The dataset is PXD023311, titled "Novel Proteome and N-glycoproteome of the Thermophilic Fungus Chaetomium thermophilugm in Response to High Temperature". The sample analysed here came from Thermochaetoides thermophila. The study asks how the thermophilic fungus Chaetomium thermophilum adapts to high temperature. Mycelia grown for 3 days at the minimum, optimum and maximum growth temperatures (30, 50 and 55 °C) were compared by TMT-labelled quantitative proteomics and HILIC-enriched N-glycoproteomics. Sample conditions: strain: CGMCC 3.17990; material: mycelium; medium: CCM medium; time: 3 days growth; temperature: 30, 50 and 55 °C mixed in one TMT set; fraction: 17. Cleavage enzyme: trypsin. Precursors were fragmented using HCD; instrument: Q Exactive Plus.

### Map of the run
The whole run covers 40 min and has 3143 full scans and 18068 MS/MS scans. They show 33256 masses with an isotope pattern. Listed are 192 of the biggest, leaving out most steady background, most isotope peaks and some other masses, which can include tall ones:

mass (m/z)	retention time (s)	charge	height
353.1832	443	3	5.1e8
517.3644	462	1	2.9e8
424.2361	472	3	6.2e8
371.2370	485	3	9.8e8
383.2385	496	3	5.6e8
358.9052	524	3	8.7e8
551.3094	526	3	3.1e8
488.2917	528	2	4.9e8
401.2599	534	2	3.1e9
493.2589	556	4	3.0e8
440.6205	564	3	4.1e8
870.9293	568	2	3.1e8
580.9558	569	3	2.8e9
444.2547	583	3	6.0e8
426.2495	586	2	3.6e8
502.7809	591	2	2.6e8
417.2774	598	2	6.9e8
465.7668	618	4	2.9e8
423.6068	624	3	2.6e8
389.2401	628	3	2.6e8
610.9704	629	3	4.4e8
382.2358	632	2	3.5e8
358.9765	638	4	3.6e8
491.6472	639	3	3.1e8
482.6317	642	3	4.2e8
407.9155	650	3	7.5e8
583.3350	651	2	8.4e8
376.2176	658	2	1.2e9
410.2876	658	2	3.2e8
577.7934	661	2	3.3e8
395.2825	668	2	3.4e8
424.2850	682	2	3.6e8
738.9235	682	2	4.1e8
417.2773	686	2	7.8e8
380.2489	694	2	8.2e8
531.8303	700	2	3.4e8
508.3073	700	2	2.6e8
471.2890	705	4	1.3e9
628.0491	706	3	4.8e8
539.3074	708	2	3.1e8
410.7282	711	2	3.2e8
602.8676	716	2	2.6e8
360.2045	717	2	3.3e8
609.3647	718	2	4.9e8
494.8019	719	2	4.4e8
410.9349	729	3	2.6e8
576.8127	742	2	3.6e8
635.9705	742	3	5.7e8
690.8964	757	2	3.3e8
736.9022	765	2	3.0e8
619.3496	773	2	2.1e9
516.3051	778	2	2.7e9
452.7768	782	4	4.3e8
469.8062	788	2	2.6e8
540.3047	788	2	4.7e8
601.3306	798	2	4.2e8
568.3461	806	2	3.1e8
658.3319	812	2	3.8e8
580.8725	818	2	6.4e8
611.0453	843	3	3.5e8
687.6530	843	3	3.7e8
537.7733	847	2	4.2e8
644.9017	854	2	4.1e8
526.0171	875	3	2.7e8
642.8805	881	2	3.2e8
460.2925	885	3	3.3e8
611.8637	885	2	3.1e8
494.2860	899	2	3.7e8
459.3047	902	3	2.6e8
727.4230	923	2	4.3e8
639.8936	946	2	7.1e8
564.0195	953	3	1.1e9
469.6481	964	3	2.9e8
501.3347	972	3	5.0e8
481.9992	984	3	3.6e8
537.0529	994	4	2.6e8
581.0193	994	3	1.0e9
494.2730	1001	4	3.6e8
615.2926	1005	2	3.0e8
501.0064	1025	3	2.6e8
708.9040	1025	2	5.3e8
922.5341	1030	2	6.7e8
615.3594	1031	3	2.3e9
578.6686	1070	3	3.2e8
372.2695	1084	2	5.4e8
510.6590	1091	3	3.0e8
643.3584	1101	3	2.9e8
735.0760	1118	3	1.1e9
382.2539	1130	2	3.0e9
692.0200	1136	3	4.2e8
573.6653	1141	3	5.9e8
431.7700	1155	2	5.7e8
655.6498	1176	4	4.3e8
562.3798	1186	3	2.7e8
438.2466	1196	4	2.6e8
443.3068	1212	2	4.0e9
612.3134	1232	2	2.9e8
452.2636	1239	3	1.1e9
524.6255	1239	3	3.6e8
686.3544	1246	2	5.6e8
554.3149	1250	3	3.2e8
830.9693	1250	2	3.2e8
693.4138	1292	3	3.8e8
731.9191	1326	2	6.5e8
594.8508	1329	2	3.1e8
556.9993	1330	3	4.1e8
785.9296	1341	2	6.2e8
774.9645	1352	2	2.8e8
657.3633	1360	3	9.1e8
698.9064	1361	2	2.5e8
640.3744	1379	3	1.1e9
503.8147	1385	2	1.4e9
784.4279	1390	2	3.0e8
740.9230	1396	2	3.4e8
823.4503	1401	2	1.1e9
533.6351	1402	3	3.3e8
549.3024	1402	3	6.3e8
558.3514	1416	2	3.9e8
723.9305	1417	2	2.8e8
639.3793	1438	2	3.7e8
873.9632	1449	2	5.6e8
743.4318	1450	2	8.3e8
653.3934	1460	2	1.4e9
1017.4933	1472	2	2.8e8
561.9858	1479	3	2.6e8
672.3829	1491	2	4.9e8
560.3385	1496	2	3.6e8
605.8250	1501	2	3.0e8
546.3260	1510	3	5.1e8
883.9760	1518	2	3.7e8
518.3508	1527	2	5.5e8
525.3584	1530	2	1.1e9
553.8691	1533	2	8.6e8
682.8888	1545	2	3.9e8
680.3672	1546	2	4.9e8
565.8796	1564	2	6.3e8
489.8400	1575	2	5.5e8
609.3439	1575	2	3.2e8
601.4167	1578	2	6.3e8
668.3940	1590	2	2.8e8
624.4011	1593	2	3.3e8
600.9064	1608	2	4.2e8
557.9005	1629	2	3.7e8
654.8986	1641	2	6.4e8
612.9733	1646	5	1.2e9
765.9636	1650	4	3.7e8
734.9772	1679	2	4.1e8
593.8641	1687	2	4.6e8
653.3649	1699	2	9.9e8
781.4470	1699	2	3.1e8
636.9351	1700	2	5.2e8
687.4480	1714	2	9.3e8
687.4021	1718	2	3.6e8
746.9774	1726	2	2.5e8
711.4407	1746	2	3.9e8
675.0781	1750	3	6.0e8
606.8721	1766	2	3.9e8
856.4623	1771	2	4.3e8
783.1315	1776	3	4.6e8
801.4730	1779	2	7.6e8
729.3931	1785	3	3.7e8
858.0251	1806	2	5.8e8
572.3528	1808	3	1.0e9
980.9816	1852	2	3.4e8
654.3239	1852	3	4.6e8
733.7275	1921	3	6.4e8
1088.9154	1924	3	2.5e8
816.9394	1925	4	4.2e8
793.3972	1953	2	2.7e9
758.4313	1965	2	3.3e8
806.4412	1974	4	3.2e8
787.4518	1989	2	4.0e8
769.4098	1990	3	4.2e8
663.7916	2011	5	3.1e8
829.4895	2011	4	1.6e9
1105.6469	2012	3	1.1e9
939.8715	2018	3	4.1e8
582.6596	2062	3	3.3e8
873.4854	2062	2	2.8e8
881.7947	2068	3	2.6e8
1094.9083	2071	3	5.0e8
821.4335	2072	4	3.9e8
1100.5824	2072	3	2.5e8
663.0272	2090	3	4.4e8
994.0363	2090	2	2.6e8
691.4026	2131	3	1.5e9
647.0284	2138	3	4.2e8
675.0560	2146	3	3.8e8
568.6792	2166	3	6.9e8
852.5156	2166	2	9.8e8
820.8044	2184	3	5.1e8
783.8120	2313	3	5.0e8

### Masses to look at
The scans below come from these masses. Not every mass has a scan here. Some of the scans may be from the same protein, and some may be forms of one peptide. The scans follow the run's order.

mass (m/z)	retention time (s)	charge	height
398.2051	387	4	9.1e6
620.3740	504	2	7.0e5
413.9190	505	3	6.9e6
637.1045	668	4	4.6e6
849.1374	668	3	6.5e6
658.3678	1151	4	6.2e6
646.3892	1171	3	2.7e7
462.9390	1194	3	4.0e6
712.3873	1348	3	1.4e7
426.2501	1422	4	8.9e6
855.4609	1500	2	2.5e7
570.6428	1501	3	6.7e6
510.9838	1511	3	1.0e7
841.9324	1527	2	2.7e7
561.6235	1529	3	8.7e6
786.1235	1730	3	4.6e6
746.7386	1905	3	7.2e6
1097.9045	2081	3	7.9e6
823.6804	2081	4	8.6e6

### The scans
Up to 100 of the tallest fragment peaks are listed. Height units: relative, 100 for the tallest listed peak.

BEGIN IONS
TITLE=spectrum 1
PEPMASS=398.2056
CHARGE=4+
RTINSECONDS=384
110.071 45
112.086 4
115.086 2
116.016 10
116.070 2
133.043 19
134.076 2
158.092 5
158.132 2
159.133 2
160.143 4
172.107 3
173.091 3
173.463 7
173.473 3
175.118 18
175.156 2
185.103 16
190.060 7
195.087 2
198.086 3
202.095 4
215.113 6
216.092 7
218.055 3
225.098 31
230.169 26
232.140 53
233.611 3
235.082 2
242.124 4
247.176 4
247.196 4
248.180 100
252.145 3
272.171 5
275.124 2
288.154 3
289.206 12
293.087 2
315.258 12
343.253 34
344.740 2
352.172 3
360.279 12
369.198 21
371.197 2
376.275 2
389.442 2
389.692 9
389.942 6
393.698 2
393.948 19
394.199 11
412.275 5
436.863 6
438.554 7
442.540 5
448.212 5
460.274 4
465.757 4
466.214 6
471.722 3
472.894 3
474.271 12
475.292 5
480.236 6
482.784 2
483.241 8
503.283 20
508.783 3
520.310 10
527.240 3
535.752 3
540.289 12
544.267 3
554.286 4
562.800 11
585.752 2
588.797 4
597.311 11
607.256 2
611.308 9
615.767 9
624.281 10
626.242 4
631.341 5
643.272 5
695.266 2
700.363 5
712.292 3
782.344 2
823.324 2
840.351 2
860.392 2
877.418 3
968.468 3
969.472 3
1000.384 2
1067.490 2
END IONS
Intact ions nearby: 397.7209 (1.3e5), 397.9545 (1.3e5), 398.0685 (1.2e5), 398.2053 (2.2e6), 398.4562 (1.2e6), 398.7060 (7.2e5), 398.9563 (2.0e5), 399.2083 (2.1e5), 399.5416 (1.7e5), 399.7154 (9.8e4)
Best match: unknown

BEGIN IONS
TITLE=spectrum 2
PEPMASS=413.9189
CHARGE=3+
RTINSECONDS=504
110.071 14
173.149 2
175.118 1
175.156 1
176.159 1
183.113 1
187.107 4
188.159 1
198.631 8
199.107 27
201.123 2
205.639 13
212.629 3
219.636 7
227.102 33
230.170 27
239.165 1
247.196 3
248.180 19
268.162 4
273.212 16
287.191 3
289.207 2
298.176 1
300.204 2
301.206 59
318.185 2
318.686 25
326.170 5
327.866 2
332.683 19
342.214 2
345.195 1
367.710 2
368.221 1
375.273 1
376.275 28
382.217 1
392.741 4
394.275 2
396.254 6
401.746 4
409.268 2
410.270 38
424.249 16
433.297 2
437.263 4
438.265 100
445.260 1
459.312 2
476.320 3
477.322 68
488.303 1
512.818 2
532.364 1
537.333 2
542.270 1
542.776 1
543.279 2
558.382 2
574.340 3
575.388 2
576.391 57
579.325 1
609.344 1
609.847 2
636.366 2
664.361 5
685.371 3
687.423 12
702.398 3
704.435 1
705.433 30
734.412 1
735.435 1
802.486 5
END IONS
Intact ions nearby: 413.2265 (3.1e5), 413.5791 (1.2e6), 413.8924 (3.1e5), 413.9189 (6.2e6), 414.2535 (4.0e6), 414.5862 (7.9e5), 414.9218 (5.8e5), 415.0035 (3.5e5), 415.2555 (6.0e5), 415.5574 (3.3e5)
Best match: (+229.16)-AHPEVTK(+229.16), secure
Labelled peaks: 438.265: b(2), 477.322: y(2), 301.206: b(1), 576.391: y(3), 410.270: a(2), 227.102: int. PE, 705.433: y(4), 376.275: y(1), 199.107: int. PE-CO, 230.170: tag ion, 332.683: b(4)^2, 273.212: a(1), 110.071: immonium H, 687.423: y(4)-H2O, 219.636: b(2)^2, 802.486: y(5), 664.361: b(4), 326.170: int. PEV, 401.746: y(5)^2, 268.162: b(3)^2, 392.741: y(5)-H2O^2, 558.382: y(3)-H2O, 636.366: a(4), 201.123: int. VT, 459.312: y(2)-H2O, 382.217: b(5)^2, 183.113: int. VT-H2O, 239.165: y(2)^2

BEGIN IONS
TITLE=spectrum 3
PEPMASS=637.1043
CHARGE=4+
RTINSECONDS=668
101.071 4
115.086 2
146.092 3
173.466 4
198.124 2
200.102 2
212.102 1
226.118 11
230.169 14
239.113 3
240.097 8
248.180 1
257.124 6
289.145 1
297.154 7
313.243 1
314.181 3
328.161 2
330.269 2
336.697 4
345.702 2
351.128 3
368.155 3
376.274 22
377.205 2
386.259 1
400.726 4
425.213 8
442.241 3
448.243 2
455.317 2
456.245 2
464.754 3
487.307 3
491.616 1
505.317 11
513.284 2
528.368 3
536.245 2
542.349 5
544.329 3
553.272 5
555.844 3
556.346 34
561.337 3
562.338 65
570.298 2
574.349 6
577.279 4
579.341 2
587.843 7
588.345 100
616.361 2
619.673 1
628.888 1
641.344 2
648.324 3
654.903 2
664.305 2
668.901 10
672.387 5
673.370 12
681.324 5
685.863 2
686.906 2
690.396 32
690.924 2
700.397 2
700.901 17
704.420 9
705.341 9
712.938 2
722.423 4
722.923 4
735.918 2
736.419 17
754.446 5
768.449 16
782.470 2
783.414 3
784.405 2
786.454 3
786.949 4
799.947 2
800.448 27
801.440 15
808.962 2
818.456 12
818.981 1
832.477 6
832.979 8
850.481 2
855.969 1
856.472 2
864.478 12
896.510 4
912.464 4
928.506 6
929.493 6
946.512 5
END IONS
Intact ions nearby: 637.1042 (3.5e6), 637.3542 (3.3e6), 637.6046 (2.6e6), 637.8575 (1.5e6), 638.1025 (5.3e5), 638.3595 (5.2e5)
Best match: (+229.16)-M(+15.99)AEAGIK(+229.16)PQAQQQQGEK(+229.16), secure
Labelled peaks: 588.345: b(7)^2, 562.338: y(3), 690.396: y(4), 800.448: b(11)^2, 376.274: y(1), 736.419: b(10)^2, 700.901: b(9)^2, 230.169: tag ion, 673.370: y(4)-NH3, 818.456: y(5), 864.478: b(12)^2, 505.317: y(2), 226.118: int. PQ, 705.341: b(5), 425.213: int. PQAQ, 297.154: int. PQA, 257.124: int. QQ, 929.493: y(6)-NH3, 928.506: b(13)^2, 672.387: y(4)-H2O, 553.272: int. PQAQQ, 946.512: y(6), 101.071: immonium Q, 400.726: y(5)-H2O^2, 336.697: y(4)-H2O^2, 577.279: b(3), 464.754: y(6)-H2O^2, 487.307: y(2)-H2O, 544.329: y(3)-H2O, 648.324: b(4), 528.368: int. GIK(+229.16), 641.344: b(5)-CH4SO, 579.341: b(7)-H2O^2, 377.205: b(1), 856.472: b(12)-NH3^2+i, 328.161: int. QAQ, 345.702: y(4)^2, 200.102: int. QA, 198.124: int. PQ-CO, 448.243: b(2), 513.284: b(3)-CH4SO, 685.863: y(10)^2, 455.317: int. K(+229.16)P, 855.969: b(12)-NH3^2

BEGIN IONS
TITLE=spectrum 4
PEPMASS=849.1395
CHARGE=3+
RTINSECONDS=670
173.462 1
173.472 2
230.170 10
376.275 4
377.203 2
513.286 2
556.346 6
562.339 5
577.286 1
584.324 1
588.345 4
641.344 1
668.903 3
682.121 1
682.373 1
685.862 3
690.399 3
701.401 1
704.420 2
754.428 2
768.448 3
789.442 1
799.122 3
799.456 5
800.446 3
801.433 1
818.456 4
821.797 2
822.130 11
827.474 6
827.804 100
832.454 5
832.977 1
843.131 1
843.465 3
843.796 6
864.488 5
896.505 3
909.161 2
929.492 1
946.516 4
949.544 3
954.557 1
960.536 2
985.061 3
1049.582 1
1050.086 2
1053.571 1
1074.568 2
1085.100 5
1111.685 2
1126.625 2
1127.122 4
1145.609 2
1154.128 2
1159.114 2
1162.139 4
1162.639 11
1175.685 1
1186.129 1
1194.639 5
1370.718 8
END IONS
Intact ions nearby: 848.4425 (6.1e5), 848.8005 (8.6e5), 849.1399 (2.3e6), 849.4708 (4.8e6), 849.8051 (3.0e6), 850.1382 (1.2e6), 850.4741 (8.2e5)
Same neutral mass as scan 3, at another charge and at about the same time. Recurring here: scan 3's b(11)^2, b(12)^2, y(1), y(3), y(4), y(5), y(6) and y(10)^2.
Best match: (+229.16)-M(+15.99)AEAGIK(+229.16)PQAQQQQGEK(+229.16), secure
Labelled peaks: 827.804: precursor-CH4SO^3, 230.170: tag ion, 1370.718: y(10), 843.796: precursor-NH3^3+i, 1085.100: y(16)^2, 562.339: y(3), 864.488: b(12)^2, 588.345: b(7)^2, 376.275: y(1), 946.516: y(6), 818.456: y(5), 843.465: precursor-NH3^3, 690.399: y(4), 685.862: y(10)^2, 985.061: y(14)^2, 949.544: y(13)^2, 800.446: b(11)^2, 1074.568: y(7), 1111.685: b(7)-CH4SO, 754.428: b(6)-CH4SO, 1050.086: y(15)^2+i, 1145.609: y(8), 377.203: b(1), 513.286: b(3)-CH4SO, 584.324: b(4)-CH4SO, 843.131: precursor-H2O^3, 1049.582: y(15)^2, 1175.685: b(7), 929.492: y(6)-NH3, 801.433: y(5)-NH3, 577.286: b(3), 641.344: b(5)-CH4SO

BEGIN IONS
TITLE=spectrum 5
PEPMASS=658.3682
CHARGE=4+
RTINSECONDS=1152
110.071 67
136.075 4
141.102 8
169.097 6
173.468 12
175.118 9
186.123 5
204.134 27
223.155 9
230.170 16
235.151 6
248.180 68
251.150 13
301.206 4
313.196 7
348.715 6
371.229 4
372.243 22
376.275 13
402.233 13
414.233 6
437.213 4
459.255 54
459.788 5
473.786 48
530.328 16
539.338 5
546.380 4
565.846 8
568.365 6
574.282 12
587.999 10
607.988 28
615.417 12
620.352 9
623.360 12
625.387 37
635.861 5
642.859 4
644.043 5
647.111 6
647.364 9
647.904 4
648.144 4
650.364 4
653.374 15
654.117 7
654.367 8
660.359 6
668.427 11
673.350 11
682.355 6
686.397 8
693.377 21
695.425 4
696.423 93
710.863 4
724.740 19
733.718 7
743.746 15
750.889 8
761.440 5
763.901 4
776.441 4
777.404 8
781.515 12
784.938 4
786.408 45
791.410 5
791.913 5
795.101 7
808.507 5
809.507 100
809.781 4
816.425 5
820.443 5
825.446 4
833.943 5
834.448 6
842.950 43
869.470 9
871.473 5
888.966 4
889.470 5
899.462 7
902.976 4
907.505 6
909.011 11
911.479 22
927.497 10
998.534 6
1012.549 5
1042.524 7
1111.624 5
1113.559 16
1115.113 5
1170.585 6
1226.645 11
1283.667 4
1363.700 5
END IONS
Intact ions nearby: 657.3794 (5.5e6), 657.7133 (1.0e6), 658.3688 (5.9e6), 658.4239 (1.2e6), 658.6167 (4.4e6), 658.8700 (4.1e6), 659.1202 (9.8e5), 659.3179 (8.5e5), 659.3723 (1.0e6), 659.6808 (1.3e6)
Best match: (+229.16)-AAPVGAIHLADASEPVVD(+57.02)GPTK(+229.16), uncertain / (+229.16)-AAPVGAIHLADASE(+57.02)PVVDGPTK(+229.16), outside chance
Localization is not certain.
Labelled peaks (first sequence): 809.507: b(7), 696.423: b(6), 110.071: immonium H, 473.786: b(8)^2, 786.408: y(13)^2, 842.950: y(14)^2, 625.387: b(5), 607.988: y(15)^3, 372.243: b(2), 911.479: y(15)^2, 693.377: y(11)^2, 230.170: tag ion, 530.328: b(9)^2, 376.275: y(1), 251.150: int. IH, 623.360: b(11)^2, 781.515: a(7), 668.427: a(6), 223.155: int. IH-CO, 565.846: b(10)^2, 141.102: int. AP-CO, 654.367: precursor-NH3^4+i, 750.889: y(12)^2, 777.404: y(13)-H2O^2, 654.117: precursor-NH3^4, 834.448: y(14)-H2O^2+i, 568.365: b(4), 169.097: int. AP, 833.943: y(14)-H2O^2, 301.206: b(1), 437.213: int. HLAD

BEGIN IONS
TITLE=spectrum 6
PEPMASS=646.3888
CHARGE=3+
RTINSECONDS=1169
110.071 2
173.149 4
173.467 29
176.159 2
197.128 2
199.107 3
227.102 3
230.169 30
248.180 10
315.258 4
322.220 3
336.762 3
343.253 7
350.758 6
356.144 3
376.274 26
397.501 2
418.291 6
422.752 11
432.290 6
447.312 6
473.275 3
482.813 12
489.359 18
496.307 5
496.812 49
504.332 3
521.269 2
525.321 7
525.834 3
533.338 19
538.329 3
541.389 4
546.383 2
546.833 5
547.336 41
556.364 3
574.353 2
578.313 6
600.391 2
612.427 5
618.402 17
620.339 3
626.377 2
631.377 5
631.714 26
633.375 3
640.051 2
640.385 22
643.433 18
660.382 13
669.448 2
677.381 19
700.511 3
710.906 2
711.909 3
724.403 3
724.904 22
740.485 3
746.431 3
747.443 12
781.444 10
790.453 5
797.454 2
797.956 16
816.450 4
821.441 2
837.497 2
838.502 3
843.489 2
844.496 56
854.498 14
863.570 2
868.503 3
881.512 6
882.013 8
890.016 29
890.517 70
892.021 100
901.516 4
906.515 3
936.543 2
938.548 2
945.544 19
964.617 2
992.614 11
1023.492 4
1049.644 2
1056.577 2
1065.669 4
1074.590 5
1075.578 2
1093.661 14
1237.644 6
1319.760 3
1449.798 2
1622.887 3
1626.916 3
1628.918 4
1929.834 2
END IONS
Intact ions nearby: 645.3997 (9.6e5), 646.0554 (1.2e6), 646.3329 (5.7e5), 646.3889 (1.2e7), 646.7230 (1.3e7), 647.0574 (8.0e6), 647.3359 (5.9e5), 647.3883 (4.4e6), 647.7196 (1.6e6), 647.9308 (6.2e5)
Best match: (+229.16)-IK(+229.16)YETPEELK(+229.16), secure
Labelled peaks: 844.496: y(5), 496.812: b(4)^2, 547.336: b(5)^2, 230.169: tag ion, 376.274: y(1), 640.385: precursor-H2O^3, 724.904: b(8)^2, 945.544: y(6), 489.359: y(2), 618.402: y(3), 797.956: y(9)^2, 1093.661: b(5), 660.382: b(7)^2, 747.443: y(4), 422.752: y(5)^2, 992.614: b(4), 781.444: b(9)^2, 343.253: b(1), 350.758: b(2)^2, 432.290: b(3)^2, 1237.644: y(8), 1074.590: y(7), 315.258: a(1), 1065.669: a(5), 227.102: int. PE, 356.144: int. PEE, 1319.760: b(7), 700.511: b(2), 538.329: b(5)-H2O^2, 473.275: y(6)^2, 199.107: int. TP, 1056.577: y(7)-H2O, 863.570: b(3), 600.391: y(3)-H2O, 964.617: a(4)
Likely interfering peptide: (+229.16)-NAYVPPPTQVPVAK(+229.16), 3+, precursor 647.05. Ions: 447.312: y(2), 546.383: y(3), 578.313: b(3), 643.433: y(4), 677.381: b(4)

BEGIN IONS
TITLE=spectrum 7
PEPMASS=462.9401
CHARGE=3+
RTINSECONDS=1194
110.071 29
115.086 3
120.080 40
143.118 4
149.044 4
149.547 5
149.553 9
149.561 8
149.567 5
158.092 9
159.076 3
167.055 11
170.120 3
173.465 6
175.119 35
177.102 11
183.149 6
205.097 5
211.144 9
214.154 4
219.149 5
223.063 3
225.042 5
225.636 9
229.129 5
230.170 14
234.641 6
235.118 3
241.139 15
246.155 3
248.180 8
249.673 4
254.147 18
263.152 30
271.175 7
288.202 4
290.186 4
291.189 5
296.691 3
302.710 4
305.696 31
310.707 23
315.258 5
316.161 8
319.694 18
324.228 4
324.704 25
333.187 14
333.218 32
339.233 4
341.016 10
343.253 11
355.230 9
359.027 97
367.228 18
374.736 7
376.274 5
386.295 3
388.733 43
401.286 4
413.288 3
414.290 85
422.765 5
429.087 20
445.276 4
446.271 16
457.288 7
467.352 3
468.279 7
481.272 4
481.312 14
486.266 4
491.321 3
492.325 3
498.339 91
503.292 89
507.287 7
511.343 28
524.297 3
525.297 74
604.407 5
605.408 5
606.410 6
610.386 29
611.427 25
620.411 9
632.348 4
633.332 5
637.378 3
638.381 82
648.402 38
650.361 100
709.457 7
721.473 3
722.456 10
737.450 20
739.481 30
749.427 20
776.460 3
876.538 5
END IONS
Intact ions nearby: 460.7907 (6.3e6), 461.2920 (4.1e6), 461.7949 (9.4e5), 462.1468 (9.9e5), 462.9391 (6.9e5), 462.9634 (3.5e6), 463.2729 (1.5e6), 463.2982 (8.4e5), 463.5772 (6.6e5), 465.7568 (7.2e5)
Best match: (+229.16)-HTGLVFGLSAR, secure
Labelled peaks: 650.361: y(6), 503.292: y(5), 638.381: b(4), 525.297: b(3), 120.080: immonium F, 175.119: y(1), 263.152: b(3)^2, 110.071: immonium H, 610.386: a(4), 737.450: b(5), 749.427: y(7), 254.147: b(3)-H2O^2, 319.694: b(4)^2, 367.228: b(1), 446.271: y(4), 230.170: tag ion, 333.187: y(3), 177.102: int. FG-CO, 225.636: b(2)-H2O^2, 158.092: y(1)-NH3, 316.161: y(3)-NH3, 507.287: b(3)-H2O, 468.279: b(2), 709.457: a(5), 234.641: b(2)^2, 633.332: y(6)-NH3, 229.129: y(2)-NH3, 205.097: int. FG, 339.233: a(1), 486.266: y(5)-NH3, 632.348: y(6)-H2O, 246.155: y(2), 159.076: int. TG
Likely interfering peptide: (+229.16)-LAPHQIPLIR, 3+, precursor 462.96. Ions: 288.202: y(2), 401.286: y(3), 414.290: b(2), 498.339: y(4), 511.343: b(3), 648.402: b(4), 739.481: y(6), 776.460: b(5), 876.538: y(7)

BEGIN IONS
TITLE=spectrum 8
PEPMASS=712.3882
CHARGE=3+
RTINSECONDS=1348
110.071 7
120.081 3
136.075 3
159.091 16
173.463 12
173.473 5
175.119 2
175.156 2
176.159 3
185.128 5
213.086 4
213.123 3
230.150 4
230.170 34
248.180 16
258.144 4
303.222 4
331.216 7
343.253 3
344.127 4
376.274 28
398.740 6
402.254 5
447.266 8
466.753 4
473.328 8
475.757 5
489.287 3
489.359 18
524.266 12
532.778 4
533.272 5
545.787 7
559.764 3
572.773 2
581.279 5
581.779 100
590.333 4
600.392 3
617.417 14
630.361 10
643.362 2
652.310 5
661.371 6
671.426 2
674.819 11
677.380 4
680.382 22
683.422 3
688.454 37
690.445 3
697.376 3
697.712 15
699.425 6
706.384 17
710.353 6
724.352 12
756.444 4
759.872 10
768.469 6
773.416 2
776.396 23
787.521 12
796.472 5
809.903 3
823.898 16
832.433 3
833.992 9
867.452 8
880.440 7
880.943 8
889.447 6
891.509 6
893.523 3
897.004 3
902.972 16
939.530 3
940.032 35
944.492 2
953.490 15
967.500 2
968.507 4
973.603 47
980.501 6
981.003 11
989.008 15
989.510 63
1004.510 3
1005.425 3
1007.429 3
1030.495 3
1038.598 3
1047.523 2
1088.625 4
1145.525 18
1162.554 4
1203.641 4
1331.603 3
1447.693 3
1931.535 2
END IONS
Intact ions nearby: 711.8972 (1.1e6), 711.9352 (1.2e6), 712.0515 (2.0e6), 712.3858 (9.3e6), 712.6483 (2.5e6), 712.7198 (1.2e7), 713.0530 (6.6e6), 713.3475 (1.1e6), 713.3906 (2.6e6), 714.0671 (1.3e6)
Best match: (+229.16)-TASTADRDN(+0.98)WVAQLK(+229.16), secure
Labelled peaks: 581.779: b(9)^2, 973.603: y(6), 688.454: y(4), 230.170: tag ion, 376.274: y(1), 776.396: b(6), 680.382: y(9)^2, 489.359: y(2), 1145.525: b(9)-NH3, 706.384: precursor-H2O^3, 159.091: immonium W, 902.972: y(14)^2, 823.898: b(13)^2, 617.417: y(3), 724.352: b(11)^2, 524.266: b(8)^2, 787.521: y(5), 674.819: b(10)^2, 759.872: b(12)^2, 880.943: b(14)^2+i, 867.452: y(13)^2, 331.216: b(1), 880.440: b(14)^2, 661.371: b(5), 402.254: b(2), 1088.625: y(7), 1162.554: b(9), 590.333: b(4), 466.753: b(7)^2, 303.222: a(1), 489.287: b(3), 1030.495: b(8)-NH3, 600.392: y(3)-NH3, 1331.603: b(10)-NH3, 1447.693: b(11), 643.362: b(5)-H2O, 773.416: y(11)^2, 572.773: b(9)-H2O^2, 1047.523: b(8), 671.426: y(4)-NH3

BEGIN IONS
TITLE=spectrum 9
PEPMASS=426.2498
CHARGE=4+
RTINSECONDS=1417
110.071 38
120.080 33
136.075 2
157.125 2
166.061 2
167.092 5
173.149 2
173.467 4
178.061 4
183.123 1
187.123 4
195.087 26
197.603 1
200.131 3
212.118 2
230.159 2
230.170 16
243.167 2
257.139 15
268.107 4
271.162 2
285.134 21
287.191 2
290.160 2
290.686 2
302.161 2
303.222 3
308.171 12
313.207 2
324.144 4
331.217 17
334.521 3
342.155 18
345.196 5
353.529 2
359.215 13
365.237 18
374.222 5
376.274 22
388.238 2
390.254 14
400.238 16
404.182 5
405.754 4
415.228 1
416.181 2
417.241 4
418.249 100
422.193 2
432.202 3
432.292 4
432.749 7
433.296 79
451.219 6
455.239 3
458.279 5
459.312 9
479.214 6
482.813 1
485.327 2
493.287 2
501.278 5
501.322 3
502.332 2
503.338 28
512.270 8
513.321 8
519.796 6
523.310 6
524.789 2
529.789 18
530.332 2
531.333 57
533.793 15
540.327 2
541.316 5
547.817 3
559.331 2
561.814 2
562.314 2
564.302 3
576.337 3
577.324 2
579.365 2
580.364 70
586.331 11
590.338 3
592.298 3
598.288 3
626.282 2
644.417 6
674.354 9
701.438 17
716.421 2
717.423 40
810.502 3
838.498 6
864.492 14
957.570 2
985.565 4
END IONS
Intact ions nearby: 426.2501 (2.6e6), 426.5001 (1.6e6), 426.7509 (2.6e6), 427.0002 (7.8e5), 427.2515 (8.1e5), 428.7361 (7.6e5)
Best match: (+229.16)-TSILGHFHFGK(+229.16), secure
Labelled peaks: 418.249: b(2), 433.296: y(2), 580.364: y(3), 531.333: b(3), 717.423: y(4), 110.071: immonium H, 120.080: immonium F, 503.338: a(3), 195.087: int. GH, 376.274: y(1), 285.134: int. HF, 529.789: y(7)^2, 342.155: int. GHF, 331.217: b(1), 701.438: b(5), 230.170: tag ion, 400.238: b(2)-H2O, 257.139: int. HF-CO, 864.492: y(5), 390.254: a(2), 359.215: y(4)^2, 308.171: int. LGH, 586.331: y(8)^2, 513.321: b(3)-H2O, 432.749: y(5)^2, 644.417: b(4), 838.498: b(6), 479.214: int. GHFH, 167.092: int. GH-CO, 501.278: y(6)^2, 985.565: b(7), 303.222: a(1), 455.239: int. LGHF, 334.521: y(6)^3, 432.202: int. FHF, 810.502: a(6), 562.314: b(8)^2+i, 493.287: b(7)^2, 290.686: y(3)^2, 353.529: y(7)^3, 561.814: b(8)^2, 957.570: a(7), 422.193: int. HFH

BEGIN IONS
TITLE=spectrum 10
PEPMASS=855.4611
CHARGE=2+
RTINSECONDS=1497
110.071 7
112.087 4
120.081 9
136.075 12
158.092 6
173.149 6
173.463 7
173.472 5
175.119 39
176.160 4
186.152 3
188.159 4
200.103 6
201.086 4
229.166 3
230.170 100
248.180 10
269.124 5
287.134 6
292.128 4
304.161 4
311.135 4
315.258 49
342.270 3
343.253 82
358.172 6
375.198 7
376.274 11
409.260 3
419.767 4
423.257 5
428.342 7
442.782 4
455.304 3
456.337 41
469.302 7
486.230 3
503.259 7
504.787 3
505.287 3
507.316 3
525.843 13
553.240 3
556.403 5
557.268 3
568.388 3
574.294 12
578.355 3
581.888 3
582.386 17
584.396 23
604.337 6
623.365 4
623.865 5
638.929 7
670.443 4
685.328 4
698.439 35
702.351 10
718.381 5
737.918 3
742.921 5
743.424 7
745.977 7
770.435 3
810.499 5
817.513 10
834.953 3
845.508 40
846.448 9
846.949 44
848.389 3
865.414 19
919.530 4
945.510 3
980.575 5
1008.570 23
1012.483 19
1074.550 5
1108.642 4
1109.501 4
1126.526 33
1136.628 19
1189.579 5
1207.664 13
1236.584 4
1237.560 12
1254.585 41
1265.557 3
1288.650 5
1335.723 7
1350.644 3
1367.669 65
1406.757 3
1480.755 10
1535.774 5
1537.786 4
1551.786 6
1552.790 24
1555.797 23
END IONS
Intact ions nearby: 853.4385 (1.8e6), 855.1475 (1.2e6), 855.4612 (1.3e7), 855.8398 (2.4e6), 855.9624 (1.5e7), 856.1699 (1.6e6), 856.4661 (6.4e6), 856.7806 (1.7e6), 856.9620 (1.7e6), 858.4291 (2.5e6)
Best match: (+229.16)-IIQNFYQAQAER, secure
Labelled peaks: 230.170: tag ion, 343.253: b(1), 1367.669: y(11), 315.258: a(1), 846.949: precursor-NH3^2, 1254.585: y(10), 456.337: b(2), 845.508: b(5), 175.119: y(1), 698.439: b(4), 1126.526: y(9), 584.396: b(3), 1008.570: b(6), 1136.628: b(7), 1012.483: y(8), 865.414: y(7), 1207.664: b(8), 136.075: immonium Y, 1237.560: y(10)-NH3, 574.294: y(5), 702.351: y(6), 817.513: a(5), 846.448: precursor-H2O^2, 120.081: immonium F, 503.259: y(4), 375.198: y(3), 1335.723: b(9), 428.342: a(2), 358.172: y(3)-NH3, 158.092: y(1)-NH3, 200.103: int. QA, 287.134: y(2)-NH3, 556.403: a(3), 980.575: a(6), 292.128: int. YQ, 1109.501: y(9)-NH3, 112.087: immonium R-NH3, 201.086: int. AE, 685.328: y(6)-NH3, 304.161: y(2), 1236.584: y(10)-H2O, 670.443: a(4), 486.230: y(4)-NH3, 848.389: y(7)-NH3, 557.268: y(5)-NH3, 553.240: int. QNFY, 1406.757: b(10), 1350.644: y(11)-NH3

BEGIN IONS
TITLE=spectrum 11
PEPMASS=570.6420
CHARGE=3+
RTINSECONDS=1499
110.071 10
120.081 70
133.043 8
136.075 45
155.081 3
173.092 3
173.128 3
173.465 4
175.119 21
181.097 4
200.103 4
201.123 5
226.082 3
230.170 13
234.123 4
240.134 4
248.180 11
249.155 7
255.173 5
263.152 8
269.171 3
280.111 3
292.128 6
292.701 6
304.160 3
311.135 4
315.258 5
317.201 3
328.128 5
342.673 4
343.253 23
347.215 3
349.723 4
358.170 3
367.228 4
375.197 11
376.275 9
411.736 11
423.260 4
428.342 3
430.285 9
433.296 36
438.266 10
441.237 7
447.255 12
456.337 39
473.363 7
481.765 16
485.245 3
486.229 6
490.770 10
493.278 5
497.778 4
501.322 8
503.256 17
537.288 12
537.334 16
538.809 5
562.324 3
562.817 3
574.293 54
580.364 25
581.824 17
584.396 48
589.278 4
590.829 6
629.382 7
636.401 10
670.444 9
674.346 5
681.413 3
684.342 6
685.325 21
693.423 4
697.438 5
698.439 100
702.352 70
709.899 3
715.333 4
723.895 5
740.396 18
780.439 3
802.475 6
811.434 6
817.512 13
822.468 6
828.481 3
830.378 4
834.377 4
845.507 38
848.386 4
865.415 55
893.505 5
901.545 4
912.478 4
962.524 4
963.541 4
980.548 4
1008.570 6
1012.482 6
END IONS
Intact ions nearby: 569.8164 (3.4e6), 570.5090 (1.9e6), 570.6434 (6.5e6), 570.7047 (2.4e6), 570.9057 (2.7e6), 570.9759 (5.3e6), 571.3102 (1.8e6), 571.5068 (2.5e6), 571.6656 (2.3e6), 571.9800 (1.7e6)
The same neutral mass as scan 10, at another charge and at about the same time. Recurring here: scan 10's y(1), y(2), y(3), y(4), y(5), y(6), y(7) and y(8).
Best match: (+229.16)-IIQNFYQAQAER, secure
Labelled peaks: 698.439: b(4), 702.352: y(6), 120.081: immonium F, 865.415: y(7), 574.293: y(5), 584.396: b(3), 136.075: immonium Y, 456.337: b(2), 845.507: b(5), 343.253: b(1), 175.119: y(1), 685.325: y(6)-NH3, 503.256: y(4), 230.170: tag ion, 817.512: a(5), 375.197: y(3), 670.444: a(4), 684.342: y(11)^2, 1008.570: b(6), 1012.482: y(8), 486.229: y(4)-NH3, 292.128: int. YQ, 315.258: a(1), 342.673: y(6)-H2O^2, 200.103: int. QA, 848.386: y(7)-NH3, 828.481: b(5)-NH3, 304.160: y(2), 681.413: b(4)-NH3, 358.170: y(3)-NH3, 485.245: y(4)-H2O, 428.342: a(2)

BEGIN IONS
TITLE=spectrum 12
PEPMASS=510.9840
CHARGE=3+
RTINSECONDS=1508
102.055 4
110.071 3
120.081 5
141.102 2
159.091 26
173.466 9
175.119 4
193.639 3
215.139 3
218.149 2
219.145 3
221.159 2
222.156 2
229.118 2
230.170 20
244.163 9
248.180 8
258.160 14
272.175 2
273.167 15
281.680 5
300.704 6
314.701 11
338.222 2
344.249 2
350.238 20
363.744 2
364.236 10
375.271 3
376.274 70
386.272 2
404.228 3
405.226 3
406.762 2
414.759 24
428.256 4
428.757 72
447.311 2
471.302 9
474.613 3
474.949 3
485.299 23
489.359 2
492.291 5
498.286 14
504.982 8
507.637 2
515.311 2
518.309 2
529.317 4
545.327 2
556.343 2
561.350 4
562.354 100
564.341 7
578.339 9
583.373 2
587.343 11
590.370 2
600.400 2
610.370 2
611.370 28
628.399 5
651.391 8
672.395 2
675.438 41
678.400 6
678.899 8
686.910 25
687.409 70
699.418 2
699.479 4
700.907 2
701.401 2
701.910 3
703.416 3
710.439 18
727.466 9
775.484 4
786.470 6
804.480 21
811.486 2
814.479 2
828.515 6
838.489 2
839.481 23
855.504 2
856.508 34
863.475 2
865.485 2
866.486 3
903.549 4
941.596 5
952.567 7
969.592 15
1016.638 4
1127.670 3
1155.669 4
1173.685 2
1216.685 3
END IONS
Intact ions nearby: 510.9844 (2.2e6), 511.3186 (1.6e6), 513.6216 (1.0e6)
Best match: (+229.16)-RELVELWK(+229.16), secure
Labelled peaks: 562.354: y(2), 428.757: b(5)^2, 376.274: y(1), 675.438: y(3), 856.508: b(5), 611.370: b(3)-NH3, 159.091: immonium W, 839.481: b(5)-NH3, 485.299: b(6)^2, 804.480: y(4), 230.170: tag ion, 710.439: b(4)-NH3, 969.592: b(6), 273.167: y(2)-NH3^2, 258.160: b(2)^2, 498.286: b(2)-NH3, 314.701: b(3)^2, 364.236: b(4)^2, 578.339: b(7)^2, 727.466: b(4), 504.982: precursor-H2O^3, 952.567: b(6)-NH3, 564.341: y(7)-H2O^2, 828.515: a(5), 786.470: y(4)-H2O, 941.596: a(6), 281.680: y(2)^2, 628.399: b(3), 903.549: y(5), 102.055: immonium E, 1155.669: b(7), 1016.638: y(6), 193.639: b(1)^2, 1127.670: y(7)-H2O, 338.222: y(3)^2, 545.327: y(2)-NH3, 838.489: b(5)-H2O, 515.311: b(2), 386.272: b(1), 229.118: int. VE, 600.400: a(3)

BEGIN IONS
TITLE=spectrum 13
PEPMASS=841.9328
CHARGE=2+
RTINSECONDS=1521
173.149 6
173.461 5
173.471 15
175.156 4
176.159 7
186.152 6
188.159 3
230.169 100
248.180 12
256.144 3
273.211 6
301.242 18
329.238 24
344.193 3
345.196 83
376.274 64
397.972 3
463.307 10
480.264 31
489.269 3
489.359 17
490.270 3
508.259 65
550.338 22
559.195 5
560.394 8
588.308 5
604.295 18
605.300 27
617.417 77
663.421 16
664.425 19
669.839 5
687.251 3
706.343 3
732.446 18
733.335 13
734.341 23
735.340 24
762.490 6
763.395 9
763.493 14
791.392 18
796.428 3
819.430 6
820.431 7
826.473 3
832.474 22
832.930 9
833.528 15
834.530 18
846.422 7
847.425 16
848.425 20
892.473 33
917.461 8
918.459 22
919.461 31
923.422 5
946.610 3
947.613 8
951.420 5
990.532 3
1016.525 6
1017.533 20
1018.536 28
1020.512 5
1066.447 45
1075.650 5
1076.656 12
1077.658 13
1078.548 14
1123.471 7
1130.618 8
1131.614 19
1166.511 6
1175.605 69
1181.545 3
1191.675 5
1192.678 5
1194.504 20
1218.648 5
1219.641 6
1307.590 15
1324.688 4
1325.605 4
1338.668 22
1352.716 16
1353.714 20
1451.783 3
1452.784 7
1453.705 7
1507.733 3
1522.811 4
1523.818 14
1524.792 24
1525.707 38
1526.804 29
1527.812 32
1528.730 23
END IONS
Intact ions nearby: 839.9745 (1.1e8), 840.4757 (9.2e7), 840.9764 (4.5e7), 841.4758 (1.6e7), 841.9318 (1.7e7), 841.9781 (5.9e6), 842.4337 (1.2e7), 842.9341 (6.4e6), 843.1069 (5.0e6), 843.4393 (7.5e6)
Best match: (+229.16)-DYPWC(+57.02)DGAIK(+229.16), secure
Labelled peaks: 230.169: tag ion, 345.196: b(1), 617.417: y(4), 1175.605: y(8), 508.259: b(2), 376.274: y(1), 1066.447: b(6), 892.473: y(6), 480.264: a(2), 1338.668: y(9), 1194.504: b(8), 791.392: b(4), 732.446: y(5), 489.359: y(2), 1307.590: b(9), 1078.548: y(7), 832.930: precursor-H2O^2, 763.395: a(4), 560.394: y(3), 1123.471: b(7), 1166.511: a(8), 669.839: y(9)^2, 951.420: b(5), 588.308: y(8)^2, 559.195: int. PWC(+57.02)D, 923.422: a(5), 687.251: int. PWC(+57.02)DGA

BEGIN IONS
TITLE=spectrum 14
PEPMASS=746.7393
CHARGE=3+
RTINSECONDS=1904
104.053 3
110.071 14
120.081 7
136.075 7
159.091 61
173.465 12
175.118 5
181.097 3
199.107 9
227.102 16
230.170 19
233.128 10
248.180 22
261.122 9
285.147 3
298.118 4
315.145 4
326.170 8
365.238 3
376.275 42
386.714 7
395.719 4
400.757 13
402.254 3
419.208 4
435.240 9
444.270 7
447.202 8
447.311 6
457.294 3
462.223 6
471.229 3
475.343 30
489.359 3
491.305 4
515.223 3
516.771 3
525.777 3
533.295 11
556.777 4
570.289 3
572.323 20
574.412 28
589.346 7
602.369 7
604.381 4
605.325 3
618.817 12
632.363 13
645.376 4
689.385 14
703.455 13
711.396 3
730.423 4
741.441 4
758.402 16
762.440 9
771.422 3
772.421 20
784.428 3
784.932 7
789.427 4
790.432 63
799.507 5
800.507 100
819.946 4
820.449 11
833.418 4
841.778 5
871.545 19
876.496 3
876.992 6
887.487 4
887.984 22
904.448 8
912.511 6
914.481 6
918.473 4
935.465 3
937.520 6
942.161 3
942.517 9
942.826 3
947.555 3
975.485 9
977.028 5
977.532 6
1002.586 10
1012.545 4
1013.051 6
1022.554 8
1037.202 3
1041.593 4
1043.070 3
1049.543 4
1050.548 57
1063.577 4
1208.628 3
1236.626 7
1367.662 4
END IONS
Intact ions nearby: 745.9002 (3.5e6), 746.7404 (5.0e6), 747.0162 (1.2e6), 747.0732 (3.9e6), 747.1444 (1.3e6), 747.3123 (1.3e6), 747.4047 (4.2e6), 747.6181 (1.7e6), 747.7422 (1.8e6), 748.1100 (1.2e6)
Best match: (+229.16)-ATMVGTPYWMAPEVVK(+229.16), secure
Labelled peaks: 800.507: y(5), 790.432: b(6), 159.091: immonium W, 1050.548: b(8), 376.275: y(1), 475.343: y(2), 574.412: y(3), 772.421: b(6)-H2O, 230.170: tag ion, 871.545: y(6), 227.102: int. PE, 689.385: b(5), 400.757: y(5)^2, 703.455: y(4), 632.363: b(4), 533.295: b(3), 1002.586: y(7), 233.128: int. PY-CO, 762.440: a(6), 199.107: int. TP, 261.122: int. PY, 447.202: int. PYW, 326.170: int. PEV, 1022.554: a(8), 136.075: immonium Y, 1236.626: b(9), 887.487: b(7), 1367.662: b(10), 402.254: b(2), 1208.628: a(9), 181.097: int. TP-H2O, 104.053: immonium M

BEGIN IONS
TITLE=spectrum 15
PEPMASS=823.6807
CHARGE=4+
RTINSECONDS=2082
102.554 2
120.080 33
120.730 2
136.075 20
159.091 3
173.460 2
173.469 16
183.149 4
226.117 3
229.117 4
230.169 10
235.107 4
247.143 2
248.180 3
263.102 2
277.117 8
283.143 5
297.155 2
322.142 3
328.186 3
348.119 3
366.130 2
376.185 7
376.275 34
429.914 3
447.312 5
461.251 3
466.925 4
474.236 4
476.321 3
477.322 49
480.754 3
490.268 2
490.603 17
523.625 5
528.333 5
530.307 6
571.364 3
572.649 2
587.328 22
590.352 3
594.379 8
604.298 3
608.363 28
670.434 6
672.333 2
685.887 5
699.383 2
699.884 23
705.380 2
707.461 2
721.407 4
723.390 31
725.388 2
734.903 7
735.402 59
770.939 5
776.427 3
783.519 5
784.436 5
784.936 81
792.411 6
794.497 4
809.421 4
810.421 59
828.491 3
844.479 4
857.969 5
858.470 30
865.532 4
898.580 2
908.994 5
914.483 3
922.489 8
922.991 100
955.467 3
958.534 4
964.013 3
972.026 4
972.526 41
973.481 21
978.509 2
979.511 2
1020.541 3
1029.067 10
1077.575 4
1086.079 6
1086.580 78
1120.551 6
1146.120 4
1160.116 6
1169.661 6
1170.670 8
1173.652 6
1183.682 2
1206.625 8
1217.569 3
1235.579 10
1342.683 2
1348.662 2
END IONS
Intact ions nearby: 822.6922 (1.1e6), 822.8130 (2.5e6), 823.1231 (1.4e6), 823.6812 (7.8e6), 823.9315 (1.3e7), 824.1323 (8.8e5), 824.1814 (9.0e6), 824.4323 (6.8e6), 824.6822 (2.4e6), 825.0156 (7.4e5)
Best match: (+229.16)-EDVEK(+229.16)NPQAVFEVLDFYSDMTK(+229.16), secure
Labelled peaks: 922.991: b(12)^2, 784.936: b(10)^2, 1086.580: b(15)^2, 735.402: b(9)^2, 810.421: y(5), 477.322: y(2), 972.526: b(13)^2, 376.275: y(1), 120.080: immonium F, 723.390: y(4), 858.470: b(11)^2, 608.363: y(3), 699.884: b(8)^2, 587.328: b(6)^2, 973.481: y(6), 136.075: immonium Y, 230.169: tag ion, 1029.067: b(14)^2, 1235.579: y(8), 277.117: int. FE, 376.185: int. VFE, 530.307: b(5)^2, 792.411: y(5)-H2O, 1120.551: y(7), 1160.116: b(16)^2, 1173.652: b(6), 474.236: b(2), 229.117: int. VE, 235.107: int. DF-CO, 1077.575: b(15)-H2O^2, 328.186: int. VLD, 955.467: y(6)-H2O, 226.117: int. PQ, 914.483: b(12)-NH3^2, 776.427: b(10)-NH3^2, 590.352: y(3)-H2O, 348.119: int. DMT, 1217.569: y(8)-H2O, 964.013: b(13)-NH3^2, 672.333: int. PQAVFE, 705.380: y(4)-H2O, 263.102: int. DF, 1348.662: y(9), 297.155: int. PQA, 978.509: y(21)^3, 1342.683: b(19)^2, 366.130: int. YSD, 247.143: int. VF

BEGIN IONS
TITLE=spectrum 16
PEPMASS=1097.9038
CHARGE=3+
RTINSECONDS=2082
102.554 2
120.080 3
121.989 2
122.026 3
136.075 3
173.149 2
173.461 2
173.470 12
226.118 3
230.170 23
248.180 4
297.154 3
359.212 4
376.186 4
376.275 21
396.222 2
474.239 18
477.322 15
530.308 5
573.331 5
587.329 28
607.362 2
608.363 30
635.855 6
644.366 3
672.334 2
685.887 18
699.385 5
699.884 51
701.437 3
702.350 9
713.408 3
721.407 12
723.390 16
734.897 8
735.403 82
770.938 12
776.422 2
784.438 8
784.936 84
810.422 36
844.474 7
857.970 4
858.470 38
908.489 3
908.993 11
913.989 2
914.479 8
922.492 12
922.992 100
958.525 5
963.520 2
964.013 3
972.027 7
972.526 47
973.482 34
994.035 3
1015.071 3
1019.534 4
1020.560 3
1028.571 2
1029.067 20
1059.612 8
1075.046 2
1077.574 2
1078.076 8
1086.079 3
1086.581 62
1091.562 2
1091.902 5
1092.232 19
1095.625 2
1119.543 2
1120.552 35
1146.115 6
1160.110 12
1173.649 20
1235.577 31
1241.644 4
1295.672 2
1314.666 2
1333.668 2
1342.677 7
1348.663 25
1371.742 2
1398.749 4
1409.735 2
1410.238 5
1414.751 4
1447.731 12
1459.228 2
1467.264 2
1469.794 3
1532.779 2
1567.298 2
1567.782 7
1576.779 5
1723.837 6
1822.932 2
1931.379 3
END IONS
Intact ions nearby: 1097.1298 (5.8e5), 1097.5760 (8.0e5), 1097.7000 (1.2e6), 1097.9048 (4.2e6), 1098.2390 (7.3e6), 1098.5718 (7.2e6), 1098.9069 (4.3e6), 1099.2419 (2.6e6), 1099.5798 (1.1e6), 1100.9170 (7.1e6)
Same neutral mass as scan 15, at another charge and at about the same time. The peaks in common include scan 15's y(2), y(3), y(4), y(5), y(6), y(7), y(8) and y(9).
Best match: (+229.16)-EDVEK(+229.16)NPQAVFEVLDFYSDMTK(+229.16), secure
Labelled peaks: 922.992: b(12)^2, 784.936: b(10)^2, 735.403: b(9)^2, 1086.581: b(15)^2, 699.884: b(8)^2, 972.526: b(13)^2, 858.470: b(11)^2, 810.422: y(5), 1120.552: y(7), 973.482: y(6), 1235.577: y(8), 608.363: y(3), 587.329: b(6)^2, 1348.663: y(9), 230.170: tag ion, 376.275: y(1), 1029.067: b(14)^2, 1173.649: b(6), 1092.232: precursor-NH3^3, 474.239: b(2), 723.390: y(4), 477.322: y(2), 1160.110: b(16)^2, 1447.731: y(10), 702.350: b(4), 914.479: b(12)-NH3^2, 1059.612: b(5), 1078.076: b(15)-NH3^2, 1342.677: b(19)^2, 1723.837: y(12), 635.855: b(7)^2, 1091.902: precursor-H2O^3, 1576.779: y(11), 1410.238: y(20)^2+i, 530.308: b(5)^2, 376.186: int. VFE, 359.212: b(1), 1398.749: b(8), 1241.644: b(17)^2, 1020.560: b(14)-NH3^2, 964.013: b(13)-NH3^2, 120.080: immonium F, 1469.794: b(9), 226.118: int. PQ, 297.154: int. PQA, 136.075: immonium Y, 1409.735: y(20)^2, 1333.668: b(19)-H2O^2, 1077.574: b(15)-H2O^2, 1295.672: y(18)^2, 913.989: b(12)-H2O^2, 396.222: int. PQAV, 776.422: b(10)-NH3^2, 963.520: b(13)-H2O^2, 672.334: int. PQAVFE

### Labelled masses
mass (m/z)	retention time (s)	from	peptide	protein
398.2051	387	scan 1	unknown	-
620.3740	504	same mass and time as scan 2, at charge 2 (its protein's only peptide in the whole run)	(+229.16)-AHPEVTK(+229.16)	Sphingolipid delta(4)-desaturase (G0SEH5) (rests on one peptide)
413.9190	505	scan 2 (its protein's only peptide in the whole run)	(+229.16)-AHPEVTK(+229.16)	Sphingolipid delta(4)-desaturase (G0SEH5) (rests on one peptide)
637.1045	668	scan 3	(+229.16)-M(+15.99)AEAGIK(+229.16)PQAQQQQGEK(+229.16)	Zinc finger domain-containing protein (G0S2R6)
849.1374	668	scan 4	(+229.16)-M(+15.99)AEAGIK(+229.16)PQAQQQQGEK(+229.16)	Zinc finger domain-containing protein (G0S2R6)
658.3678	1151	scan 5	(+229.16)-AAPVGAIHLADASEPVVD(+57.02)GPTK(+229.16) (only a guess)	Meiotic expression up-regulated protein 6 PH domain-containing protein (G0SHV9), if the peptide is right
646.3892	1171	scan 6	(+229.16)-IK(+229.16)YETPEELK(+229.16)	Zinc finger domain-containing protein (G0S2R6)
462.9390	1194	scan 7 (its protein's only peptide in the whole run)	(+229.16)-HTGLVFGLSAR	Phosphomevalonate kinase (G0S485) (rests on one peptide)
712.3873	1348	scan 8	(+229.16)-TASTADRDN(+0.98)WVAQLK(+229.16)	Meiotic expression up-regulated protein 6 PH domain-containing protein (G0SHV9)
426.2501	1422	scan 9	(+229.16)-TSILGHFHFGK(+229.16)	Meiotic expression up-regulated protein 6 PH domain-containing protein (G0SHV9)
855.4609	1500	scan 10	(+229.16)-IIQNFYQAQAER	Zinc finger domain-containing protein (G0S2R6)
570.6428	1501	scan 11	(+229.16)-IIQNFYQAQAER	Zinc finger domain-containing protein (G0S2R6)
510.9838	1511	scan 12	(+229.16)-RELVELWK(+229.16)	Acetyltransferase-like protein (G0SB91)
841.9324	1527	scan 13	(+229.16)-DYPWC(+57.02)DGAIK(+229.16)	Acetyltransferase-like protein (G0SB91)
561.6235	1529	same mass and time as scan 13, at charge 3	(+229.16)-DYPWC(+57.02)DGAIK(+229.16)	Acetyltransferase-like protein (G0SB91)
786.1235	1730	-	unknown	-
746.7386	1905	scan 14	(+229.16)-ATMVGTPYWMAPEVVK(+229.16)	non-specific serine/threonine protein kinase (G0S4S4)
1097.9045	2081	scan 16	(+229.16)-EDVEK(+229.16)NPQAVFEVLDFYSDMTK(+229.16)	non-specific serine/threonine protein kinase (G0S4S4)
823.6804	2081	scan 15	(+229.16)-EDVEK(+229.16)NPQAVFEVLDFYSDMTK(+229.16)	non-specific serine/threonine protein kinase (G0S4S4)

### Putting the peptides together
- Scans 3, 4, 6, 10 and 11: 3 peptides of Zinc finger domain-containing protein (CTHT_0018200, G0S2R6, Chaetomium thermophilum). These scans cover residues 105-116, 136-145 and 284-300 of its 344 residues.
- Scans 8 and 9: 2 peptides of Meiotic expression up-regulated protein 6 PH domain-containing protein (CTHT_0073550, G0SHV9, Chaetomium thermophilum). These scans cover residues 181-195 and 380-390 of its 578 residues. Scan 5 may belong here too.
- Scans 12 and 13: 2 peptides of Acetyltransferase-like protein (CTHT_0049340, G0SB91, Chaetomium thermophilum). These scans cover residues 54-61 and 86-95 of its 226 residues.
- Scans 14, 15 and 16: 2 peptides of non-specific serine/threonine protein kinase (CTHT_0023350, G0S4S4, Chaetomium thermophilum). These scans cover residues 230-251 and 723-738 of its 842 residues.